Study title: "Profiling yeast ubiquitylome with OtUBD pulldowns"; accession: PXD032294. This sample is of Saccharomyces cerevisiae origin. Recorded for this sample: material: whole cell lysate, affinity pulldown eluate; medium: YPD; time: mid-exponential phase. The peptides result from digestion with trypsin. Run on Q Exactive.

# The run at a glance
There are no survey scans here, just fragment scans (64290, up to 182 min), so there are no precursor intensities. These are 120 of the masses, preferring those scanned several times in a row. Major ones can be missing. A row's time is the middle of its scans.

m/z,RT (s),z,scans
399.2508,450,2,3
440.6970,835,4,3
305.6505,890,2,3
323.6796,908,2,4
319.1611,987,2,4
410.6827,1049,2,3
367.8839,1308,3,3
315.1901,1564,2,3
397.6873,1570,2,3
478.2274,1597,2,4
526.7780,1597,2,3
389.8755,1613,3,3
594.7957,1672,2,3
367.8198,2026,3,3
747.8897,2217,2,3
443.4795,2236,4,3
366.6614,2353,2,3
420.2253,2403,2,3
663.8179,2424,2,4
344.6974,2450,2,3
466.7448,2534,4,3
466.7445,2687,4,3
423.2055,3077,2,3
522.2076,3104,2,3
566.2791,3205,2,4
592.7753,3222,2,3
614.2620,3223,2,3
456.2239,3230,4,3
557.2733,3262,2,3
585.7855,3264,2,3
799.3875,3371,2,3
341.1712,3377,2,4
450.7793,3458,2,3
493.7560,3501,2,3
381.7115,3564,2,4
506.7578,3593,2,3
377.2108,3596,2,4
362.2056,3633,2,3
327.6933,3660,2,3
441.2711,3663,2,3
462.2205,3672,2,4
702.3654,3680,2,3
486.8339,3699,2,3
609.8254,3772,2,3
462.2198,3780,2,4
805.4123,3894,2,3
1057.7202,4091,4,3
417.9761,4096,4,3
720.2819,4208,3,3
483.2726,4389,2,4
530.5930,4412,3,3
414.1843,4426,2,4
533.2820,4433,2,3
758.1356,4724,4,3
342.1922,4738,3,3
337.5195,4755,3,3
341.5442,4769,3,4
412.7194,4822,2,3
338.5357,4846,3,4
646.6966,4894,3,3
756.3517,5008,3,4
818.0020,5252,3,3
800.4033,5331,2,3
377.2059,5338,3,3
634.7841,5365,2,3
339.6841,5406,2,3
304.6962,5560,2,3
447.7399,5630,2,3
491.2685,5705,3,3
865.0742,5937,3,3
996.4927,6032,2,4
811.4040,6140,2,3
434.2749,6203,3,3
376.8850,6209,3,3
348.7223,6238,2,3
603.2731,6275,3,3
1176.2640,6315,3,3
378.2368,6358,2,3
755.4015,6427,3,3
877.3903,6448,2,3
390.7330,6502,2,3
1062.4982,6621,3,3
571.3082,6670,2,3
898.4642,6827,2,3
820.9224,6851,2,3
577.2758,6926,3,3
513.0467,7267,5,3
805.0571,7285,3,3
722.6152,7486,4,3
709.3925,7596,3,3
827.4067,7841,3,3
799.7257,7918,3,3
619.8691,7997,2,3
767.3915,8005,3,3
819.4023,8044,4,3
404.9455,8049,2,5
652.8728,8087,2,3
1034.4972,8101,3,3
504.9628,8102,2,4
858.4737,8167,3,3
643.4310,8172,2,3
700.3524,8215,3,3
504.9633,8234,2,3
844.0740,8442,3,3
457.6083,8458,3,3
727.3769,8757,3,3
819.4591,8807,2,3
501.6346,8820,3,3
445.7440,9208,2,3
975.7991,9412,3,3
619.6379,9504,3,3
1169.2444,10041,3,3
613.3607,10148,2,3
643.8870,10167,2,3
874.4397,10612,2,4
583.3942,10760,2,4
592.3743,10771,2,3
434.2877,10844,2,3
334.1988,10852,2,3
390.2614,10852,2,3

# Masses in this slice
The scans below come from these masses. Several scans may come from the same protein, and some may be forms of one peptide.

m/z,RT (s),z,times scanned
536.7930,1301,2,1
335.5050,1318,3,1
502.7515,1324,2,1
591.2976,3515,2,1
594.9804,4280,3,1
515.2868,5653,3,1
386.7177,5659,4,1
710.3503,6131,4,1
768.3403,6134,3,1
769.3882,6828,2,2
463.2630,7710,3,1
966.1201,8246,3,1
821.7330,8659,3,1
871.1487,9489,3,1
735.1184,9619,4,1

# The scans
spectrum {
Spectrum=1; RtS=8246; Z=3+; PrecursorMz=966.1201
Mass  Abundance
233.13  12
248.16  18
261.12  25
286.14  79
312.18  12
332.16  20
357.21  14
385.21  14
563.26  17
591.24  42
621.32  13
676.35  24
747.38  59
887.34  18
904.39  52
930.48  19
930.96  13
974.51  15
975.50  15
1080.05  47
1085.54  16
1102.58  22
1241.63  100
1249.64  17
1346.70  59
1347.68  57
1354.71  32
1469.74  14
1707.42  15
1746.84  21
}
Peaks accounted for:
233.13 PY-CO internal
248.16 y2
261.12 PY internal
332.16 APY internal
385.21 ALAE internal
563.26 y5
591.24 b5
676.35 y6
747.38 y7
887.34 b8-NH3
904.39 b8
974.51 y9
1085.54 y10-NH3
1102.58 y10
1249.64 y11
1346.70 y12
Likeliest peptide: M(+15.99)ETNVNQAPYAAENPFQNIALAEDTK picked at isotope +1 85%; another sequence or form 15%

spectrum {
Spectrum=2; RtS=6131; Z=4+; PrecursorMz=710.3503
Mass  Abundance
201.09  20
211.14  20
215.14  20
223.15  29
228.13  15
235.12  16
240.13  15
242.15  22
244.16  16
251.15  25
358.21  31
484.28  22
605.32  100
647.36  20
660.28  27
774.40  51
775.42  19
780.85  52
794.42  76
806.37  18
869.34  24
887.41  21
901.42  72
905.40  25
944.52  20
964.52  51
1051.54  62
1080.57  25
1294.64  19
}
Peaks accounted for:
228.13 LN internal
242.15 b2
484.28 y4
605.32 b11-H2O(2+)
794.42 y6
806.37 y14(2+)
901.42 b8
964.52 y8
1051.54 y9
1294.64 y11
Likeliest peptide: LQKEDTDALNVTSEDQSGIYFTHVK 90%

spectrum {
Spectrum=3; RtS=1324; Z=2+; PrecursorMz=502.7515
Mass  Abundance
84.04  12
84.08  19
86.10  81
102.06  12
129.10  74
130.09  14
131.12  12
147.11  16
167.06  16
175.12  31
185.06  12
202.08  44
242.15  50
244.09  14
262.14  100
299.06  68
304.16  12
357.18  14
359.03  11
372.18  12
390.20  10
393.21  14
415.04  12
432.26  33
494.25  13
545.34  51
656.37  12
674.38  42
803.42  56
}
Peaks accounted for:
84.04 immonium E-H2O
84.08 immonium K-NH3
86.10 immonium L/I
102.06 immonium E
175.12 y1
185.06 b2-NH3
202.08 b2
244.09 NE internal
304.16 y2
393.21 y6-H2O(2+)
432.26 y3
494.25 parent-NH3(2+)
545.34 y4
656.37 y5-H2O
674.38 y5
803.42 y6
Likeliest peptide: SNEELKER 90%

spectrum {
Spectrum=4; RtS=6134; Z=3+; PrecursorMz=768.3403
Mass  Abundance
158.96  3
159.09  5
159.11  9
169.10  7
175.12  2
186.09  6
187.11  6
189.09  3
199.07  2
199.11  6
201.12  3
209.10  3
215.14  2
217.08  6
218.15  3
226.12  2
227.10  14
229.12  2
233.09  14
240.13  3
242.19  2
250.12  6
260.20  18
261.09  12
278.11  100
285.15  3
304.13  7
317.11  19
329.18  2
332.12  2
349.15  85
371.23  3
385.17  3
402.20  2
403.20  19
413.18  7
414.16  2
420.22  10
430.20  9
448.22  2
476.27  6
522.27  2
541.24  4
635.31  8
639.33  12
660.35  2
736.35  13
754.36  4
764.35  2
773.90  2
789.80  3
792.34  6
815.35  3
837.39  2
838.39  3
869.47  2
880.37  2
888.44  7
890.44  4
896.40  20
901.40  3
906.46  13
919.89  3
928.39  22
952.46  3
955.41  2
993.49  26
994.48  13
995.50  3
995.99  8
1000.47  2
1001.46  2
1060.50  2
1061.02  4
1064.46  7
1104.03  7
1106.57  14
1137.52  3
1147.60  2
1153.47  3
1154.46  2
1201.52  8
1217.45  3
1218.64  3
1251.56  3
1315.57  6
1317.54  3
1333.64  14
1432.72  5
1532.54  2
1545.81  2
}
Peaks accounted for:
159.09 immonium W
186.09 NA internal
189.09 SE-CO internal
199.07 SE-H2O internal
199.11 PE-CO internal
217.08 SE internal
227.10 PE internal
242.19 y2-H2O
250.12 a2
260.20 y2
261.09 b2-NH3
278.11 b2
285.15 NAV internal
332.12 b3-NH3
349.15 b3
371.23 y3-H2O
420.22 a4
448.22 b4
476.27 y4
541.24 PEWQ internal
639.33 y5
736.35 y6-H2O
754.36 y6
792.34 PEWQNH internal
815.35 y12(2+)
896.40 y14-CH4SO(2+)
901.40 y7
919.89 y14-NH3(2+)
928.39 y14(2+)
1000.47 y8-CH4SO
1064.46 y8
1137.52 y9-CH4SO
1201.52 y9
1251.56 y10-CH4SO
1315.57 y10
Likeliest peptide: YNAVPEWQNHYM(+15.99)DYSELK 99%

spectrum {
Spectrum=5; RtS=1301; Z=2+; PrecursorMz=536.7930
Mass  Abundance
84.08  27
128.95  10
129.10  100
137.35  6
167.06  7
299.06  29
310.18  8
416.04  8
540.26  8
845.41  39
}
Peaks accounted for:
84.08 immonium K-NH3
129.10 y1-H2O
310.18 y2
540.26 y4
845.41 y7
Likeliest peptide: KVPAHTEYK 90%

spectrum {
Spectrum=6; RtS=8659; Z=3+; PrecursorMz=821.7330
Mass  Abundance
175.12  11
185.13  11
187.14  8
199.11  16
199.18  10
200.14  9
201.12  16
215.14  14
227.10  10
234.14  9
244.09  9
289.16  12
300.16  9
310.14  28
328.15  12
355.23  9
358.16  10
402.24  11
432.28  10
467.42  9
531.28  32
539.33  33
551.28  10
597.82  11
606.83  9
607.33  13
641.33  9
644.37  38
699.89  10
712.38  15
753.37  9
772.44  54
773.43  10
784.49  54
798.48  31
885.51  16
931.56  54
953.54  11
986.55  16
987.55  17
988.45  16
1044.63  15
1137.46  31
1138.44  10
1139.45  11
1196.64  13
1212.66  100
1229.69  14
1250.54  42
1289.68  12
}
Peaks accounted for:
175.12 y1
185.13 LA internal
187.14 TL-CO internal
199.11 PE-CO internal
215.14 TL internal
227.10 PE internal
289.16 y2
310.14 PET-H2O internal
328.15 PET internal
355.23 LQI internal
402.24 y3
531.28 y4
597.82 y10-H2O(2+)
606.83 y10(2+)
607.33 y10(2+) isotope
641.33 b5
644.37 y5
712.38 b6
772.44 y6
885.51 y7
986.55 y8
987.55 y8 isotope
988.45 b8
1137.46 b9
1212.66 y10
1250.54 b10
Likeliest peptide: VYQHLAM(+15.99)EC(+45.99)LPETLQIEINR picked at isotope +1 99%

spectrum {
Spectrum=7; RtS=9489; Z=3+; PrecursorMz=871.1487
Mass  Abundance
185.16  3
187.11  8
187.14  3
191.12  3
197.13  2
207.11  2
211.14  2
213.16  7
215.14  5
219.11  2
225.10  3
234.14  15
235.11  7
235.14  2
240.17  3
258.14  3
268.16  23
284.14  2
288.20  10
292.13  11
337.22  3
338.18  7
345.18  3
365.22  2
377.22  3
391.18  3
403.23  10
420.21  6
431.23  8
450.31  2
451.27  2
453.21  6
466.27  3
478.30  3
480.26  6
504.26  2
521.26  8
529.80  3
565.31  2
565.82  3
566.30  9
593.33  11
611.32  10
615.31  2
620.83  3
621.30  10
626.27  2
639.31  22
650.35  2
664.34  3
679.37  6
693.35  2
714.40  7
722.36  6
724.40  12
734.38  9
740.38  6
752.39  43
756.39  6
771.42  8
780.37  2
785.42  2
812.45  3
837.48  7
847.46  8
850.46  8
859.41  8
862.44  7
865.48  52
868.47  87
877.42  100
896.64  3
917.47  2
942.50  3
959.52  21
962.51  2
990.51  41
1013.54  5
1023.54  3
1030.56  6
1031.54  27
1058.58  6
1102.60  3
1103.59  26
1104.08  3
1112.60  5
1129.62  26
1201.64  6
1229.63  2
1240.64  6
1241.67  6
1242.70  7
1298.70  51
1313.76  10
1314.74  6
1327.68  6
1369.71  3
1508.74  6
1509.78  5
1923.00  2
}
Peaks accounted for:
185.16 a2
213.16 b2
258.14 y2-H2O
268.16 PAV internal
365.22 PGPL internal
377.22 y7-H2O(2+)
391.18 y3
431.23 PAVY internal
478.30 PGPLL internal
480.26 b8(2+)
504.26 y4
529.80 b9(2+)
565.31 b10(2+)
593.33 PGPLLD internal
714.40 y6
771.42 y7
812.45 b7
850.46 y8-H2O
865.48 parent-NH3(3+)
868.47 y8
942.50 b8-NH3
959.52 b8
1013.54 y9-H2O
1031.54 y9
1058.58 b9
1112.60 b10-NH3
1129.62 b10
1201.64 y11
1242.70 b11
1298.70 y12
1313.76 b12
1369.71 y13
Likeliest peptide: LVDKLENFVALAPAVYPGPLLDEK 99%

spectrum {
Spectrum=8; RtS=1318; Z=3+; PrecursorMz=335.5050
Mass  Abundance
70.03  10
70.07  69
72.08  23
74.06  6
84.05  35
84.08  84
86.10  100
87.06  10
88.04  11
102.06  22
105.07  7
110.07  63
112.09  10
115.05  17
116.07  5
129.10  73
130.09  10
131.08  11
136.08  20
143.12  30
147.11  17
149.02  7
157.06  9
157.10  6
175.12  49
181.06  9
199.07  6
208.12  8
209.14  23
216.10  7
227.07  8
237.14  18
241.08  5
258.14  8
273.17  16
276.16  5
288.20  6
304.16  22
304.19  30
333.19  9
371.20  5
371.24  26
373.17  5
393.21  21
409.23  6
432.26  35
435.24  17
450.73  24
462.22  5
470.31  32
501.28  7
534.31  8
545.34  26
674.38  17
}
Same neutral mass as scan 3, at another charge and at about the same time. Shared peaks include scan 3's y1, y2, y3, y4 and y5.
Peaks accounted for:
84.05 immonium E-H2O
84.08 immonium K-NH3
86.10 immonium L/I
87.06 immonium N
102.06 immonium E
112.09 immonium R-NH3
175.12 y1
208.12 y3-NH3(2+)
273.17 y4(2+)
304.16 y2
393.21 y6-H2O(2+)
432.26 y3
450.73 y7-NH3(2+)
545.34 y4
674.38 y5
Likeliest peptide: SNEELKER 99%

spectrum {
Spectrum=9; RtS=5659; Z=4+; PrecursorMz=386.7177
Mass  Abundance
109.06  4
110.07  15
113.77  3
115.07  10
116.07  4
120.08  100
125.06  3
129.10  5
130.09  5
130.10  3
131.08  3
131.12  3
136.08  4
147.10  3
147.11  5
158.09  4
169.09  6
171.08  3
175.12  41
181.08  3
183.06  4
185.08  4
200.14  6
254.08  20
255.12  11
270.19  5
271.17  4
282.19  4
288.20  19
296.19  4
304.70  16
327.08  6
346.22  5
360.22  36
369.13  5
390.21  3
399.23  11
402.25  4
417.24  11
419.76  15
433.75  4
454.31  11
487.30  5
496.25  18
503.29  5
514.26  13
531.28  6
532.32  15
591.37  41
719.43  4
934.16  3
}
Peaks accounted for:
110.07 immonium H
120.08 immonium F
158.09 y1-NH3
175.12 y1
270.19 b2
271.17 y2-NH3
288.20 y2
296.19 b5(2+)
360.22 b6(2+)
399.23 y3-H2O
417.24 y3
433.75 b7(2+)
454.31 b4
514.26 y4-NH3
531.28 y4
591.37 b5
719.43 b6
Likeliest peptide: RILAHQFFNELR 99%

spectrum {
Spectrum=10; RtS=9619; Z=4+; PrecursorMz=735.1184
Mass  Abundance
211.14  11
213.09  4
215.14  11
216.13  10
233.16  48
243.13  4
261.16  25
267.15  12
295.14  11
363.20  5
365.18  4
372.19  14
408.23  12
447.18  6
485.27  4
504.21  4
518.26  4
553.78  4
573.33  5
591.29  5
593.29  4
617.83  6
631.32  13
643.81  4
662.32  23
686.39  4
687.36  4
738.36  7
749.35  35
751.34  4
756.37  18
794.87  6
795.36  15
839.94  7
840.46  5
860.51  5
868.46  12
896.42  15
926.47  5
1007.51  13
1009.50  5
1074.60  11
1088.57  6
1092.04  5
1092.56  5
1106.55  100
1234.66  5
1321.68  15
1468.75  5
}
Peaks accounted for:
211.14 PL internal
216.13 SK internal
233.16 a2
261.16 b2
267.15 FF-CO internal
295.14 FF internal
363.20 FSK internal
408.23 b3
447.18 PAYD internal
504.21 PAYDG internal
518.26 y4
553.78 y10(2+)
573.33 PLFSK internal
617.83 y11(2+)
662.32 y6
738.36 b6-H2O
749.35 y7
756.37 b6
839.94 y15(2+)
868.46 y16(2+)
896.42 y8
1007.51 y18(2+)
1009.50 y9
1106.55 y10
1234.66 y11
1321.68 y12
1468.75 y13
Likeliest peptide: FIFFSNPAYDGPLFSKPLFSGSSQQR 99%

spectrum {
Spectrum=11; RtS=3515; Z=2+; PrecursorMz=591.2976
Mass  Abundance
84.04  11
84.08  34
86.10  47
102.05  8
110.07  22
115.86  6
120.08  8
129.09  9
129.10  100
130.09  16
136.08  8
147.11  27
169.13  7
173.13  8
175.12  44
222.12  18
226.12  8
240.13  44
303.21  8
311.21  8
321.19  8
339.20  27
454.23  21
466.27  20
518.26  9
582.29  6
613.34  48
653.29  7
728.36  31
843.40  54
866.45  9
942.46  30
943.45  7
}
Peaks accounted for:
84.04 a1
84.08 immonium K-NH3
120.08 immonium F
136.08 immonium Y
175.12 y1
222.12 b2-H2O
240.13 b2
303.21 y2
311.21 a3
321.19 b3-H2O
339.20 b3
454.23 b4
466.27 y3
582.29 parent-H2O(2+)
613.34 y4
728.36 y5
843.40 y6
942.46 y7
Likeliest peptide: (-17.03)-QKVDDFYKR 90%

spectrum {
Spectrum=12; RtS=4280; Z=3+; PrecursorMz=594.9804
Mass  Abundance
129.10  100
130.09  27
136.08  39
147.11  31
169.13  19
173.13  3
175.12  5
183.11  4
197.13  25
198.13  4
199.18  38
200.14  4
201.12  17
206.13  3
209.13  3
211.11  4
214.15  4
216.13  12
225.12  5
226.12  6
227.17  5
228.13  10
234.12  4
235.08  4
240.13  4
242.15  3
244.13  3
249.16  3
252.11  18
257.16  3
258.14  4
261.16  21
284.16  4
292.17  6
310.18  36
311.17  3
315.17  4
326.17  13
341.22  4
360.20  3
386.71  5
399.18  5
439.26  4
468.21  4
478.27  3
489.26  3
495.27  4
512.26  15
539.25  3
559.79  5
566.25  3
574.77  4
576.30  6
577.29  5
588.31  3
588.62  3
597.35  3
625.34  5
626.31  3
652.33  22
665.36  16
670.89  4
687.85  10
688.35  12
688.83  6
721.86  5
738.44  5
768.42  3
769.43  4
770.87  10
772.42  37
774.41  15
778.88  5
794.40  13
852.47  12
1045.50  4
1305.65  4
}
Peaks accounted for:
129.10 y1-H2O
130.09 y1-NH3
136.08 immonium Y
147.11 y1
199.18 a2
227.17 b2
292.17 y2-H2O
310.18 y2
341.22 b3
399.18 NHF internal
478.27 b4
495.27 b8(2+)
559.79 b9(2+)
577.29 y5-NH3
597.35 a5
625.34 b5
652.33 b11(2+)
665.36 y6
687.85 b12(2+)
688.35 b12(2+) isotope
721.86 y12(2+)
738.44 b6
778.88 y13(2+)
794.40 y7
852.47 b7
1045.50 y9
1305.65 y11
Likeliest peptide: LINHFINHEANAVYK 99%

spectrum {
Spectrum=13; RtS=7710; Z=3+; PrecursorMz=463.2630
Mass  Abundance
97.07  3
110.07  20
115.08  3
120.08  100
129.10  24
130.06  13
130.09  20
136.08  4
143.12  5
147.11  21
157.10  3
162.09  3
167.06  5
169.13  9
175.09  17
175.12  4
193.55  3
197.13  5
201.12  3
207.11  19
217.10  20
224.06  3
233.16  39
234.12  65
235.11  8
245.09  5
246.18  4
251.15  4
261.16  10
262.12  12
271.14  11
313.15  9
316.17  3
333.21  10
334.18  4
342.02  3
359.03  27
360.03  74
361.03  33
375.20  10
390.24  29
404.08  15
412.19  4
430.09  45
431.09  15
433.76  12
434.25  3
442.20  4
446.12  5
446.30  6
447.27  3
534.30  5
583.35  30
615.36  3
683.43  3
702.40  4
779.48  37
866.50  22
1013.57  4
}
Peaks accounted for:
110.07 immonium H
120.08 immonium F
129.10 y1-H2O
130.09 y1-NH3
147.11 y1
169.13 PV-CO internal
197.13 PV internal
201.12 IS internal
207.11 FS-CO internal
217.10 FS-H2O internal
233.16 FL-CO internal
234.12 a2
235.11 FS internal
245.09 b2-NH3
246.18 y2
251.15 HI internal
261.16 FL internal
262.12 b2
333.21 y3
334.18 PVH internal
375.20 b3
390.24 y7(2+)
433.76 y8(2+)
446.30 y4
447.27 PVHI internal
534.30 PVHIS internal
583.35 y5
779.48 y7
866.50 y8
1013.57 y9
Likeliest peptide: NFLFSPVHISVK 99%

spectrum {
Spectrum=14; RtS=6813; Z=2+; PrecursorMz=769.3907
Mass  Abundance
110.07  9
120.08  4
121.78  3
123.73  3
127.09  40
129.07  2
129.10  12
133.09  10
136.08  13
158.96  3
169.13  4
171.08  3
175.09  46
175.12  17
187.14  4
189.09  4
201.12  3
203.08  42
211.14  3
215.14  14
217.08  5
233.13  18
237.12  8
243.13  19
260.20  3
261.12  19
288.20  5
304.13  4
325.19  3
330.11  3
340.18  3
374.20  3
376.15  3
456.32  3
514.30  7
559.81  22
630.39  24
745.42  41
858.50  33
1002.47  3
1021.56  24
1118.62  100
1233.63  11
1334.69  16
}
Peaks accounted for: none made
Likeliest peptide: none found

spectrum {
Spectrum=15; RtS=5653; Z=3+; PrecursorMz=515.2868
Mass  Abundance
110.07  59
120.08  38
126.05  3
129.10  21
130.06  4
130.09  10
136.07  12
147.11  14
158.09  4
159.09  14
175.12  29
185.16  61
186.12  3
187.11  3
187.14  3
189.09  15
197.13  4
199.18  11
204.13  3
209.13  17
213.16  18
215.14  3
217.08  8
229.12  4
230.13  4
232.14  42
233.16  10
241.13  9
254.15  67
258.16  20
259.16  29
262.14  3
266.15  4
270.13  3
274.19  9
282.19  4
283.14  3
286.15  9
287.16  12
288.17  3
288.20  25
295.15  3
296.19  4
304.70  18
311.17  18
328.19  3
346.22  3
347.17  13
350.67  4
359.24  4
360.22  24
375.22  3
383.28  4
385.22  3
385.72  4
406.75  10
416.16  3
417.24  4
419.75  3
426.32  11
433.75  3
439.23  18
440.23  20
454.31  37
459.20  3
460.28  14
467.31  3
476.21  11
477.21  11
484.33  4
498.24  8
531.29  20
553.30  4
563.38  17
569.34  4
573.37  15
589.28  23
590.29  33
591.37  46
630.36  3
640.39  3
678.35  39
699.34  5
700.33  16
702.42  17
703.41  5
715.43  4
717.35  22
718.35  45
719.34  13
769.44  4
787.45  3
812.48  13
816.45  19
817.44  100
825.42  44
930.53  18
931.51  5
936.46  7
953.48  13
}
Same neutral mass as scan 9, at another charge and at about the same time. The peaks in common include scan 9's b5, b5(2+), b6(2+), b7(2+), y1, y2, y3 and y4.
Peaks accounted for:
110.07 immonium H
120.08 immonium F
158.09 y1-NH3
175.12 y1
209.13 y3(2+)
266.15 y4(2+)
288.20 y2
296.19 b5(2+)
360.22 b6(2+)
383.28 b3
417.24 y3
426.32 a4
433.75 b7(2+)
454.31 b4
531.29 y4
563.38 a5
591.37 b5
678.35 y5
825.42 y6
936.46 y7-NH3
953.48 y7
Likeliest peptide: RILAHQFFNELR 99%

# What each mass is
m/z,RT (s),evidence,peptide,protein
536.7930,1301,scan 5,KVPAHTEYK,MCK1
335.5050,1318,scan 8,SNEELKER,TAT2
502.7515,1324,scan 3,SNEELKER,TAT2
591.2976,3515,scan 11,(-17.03)-QKVDDFYKR,PHO90
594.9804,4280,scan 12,LINHFINHEANAVYK,YEH2
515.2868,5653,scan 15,RILAHQFFNELR,MCK1
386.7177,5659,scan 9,RILAHQFFNELR,MCK1
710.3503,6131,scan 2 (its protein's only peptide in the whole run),LQKEDTDALNVTSEDQSGIYFTHVK,LEC1 (rests on one peptide)
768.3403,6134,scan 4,YNAVPEWQNHYM(+15.99)DYSELK,PHO90
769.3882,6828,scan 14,no label,-
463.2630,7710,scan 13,NFLFSPVHISVK,YEH2
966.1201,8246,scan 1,M(+15.99)ETNVNQAPYAAENPFQNIALAEDTK picked at isotope +1,YEH2
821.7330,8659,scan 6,VYQHLAM(+15.99)EC(+45.99)LPETLQIEINR picked at isotope +1,MCK1
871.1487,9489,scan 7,LVDKLENFVALAPAVYPGPLLDEK,YEH2
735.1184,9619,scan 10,FIFFSNPAYDGPLFSKPLFSGSSQQR,MCK1

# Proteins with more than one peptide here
- Scans 1, 7, 12 and 13: 4 peptides of Sterol esterase 2 (YEH2, Q07950). These scans cover residues 120-145, 310-333, 398-409 and 488-502 of its 538 residues.
- Scans 4 and 11: 2 peptides of Low-affinity phosphate transporter PHO90 (PHO90, P39535). These scans cover residues 9-26 and 148-156 of its 881 residues.
- Scans 5, 6, 9, 10 and 15: 4 peptides of Protein kinase MCK1 (MCK1, P21965). These scans cover residues 69-77, 109-128, 263-288 and 320-331 of its 375 residues.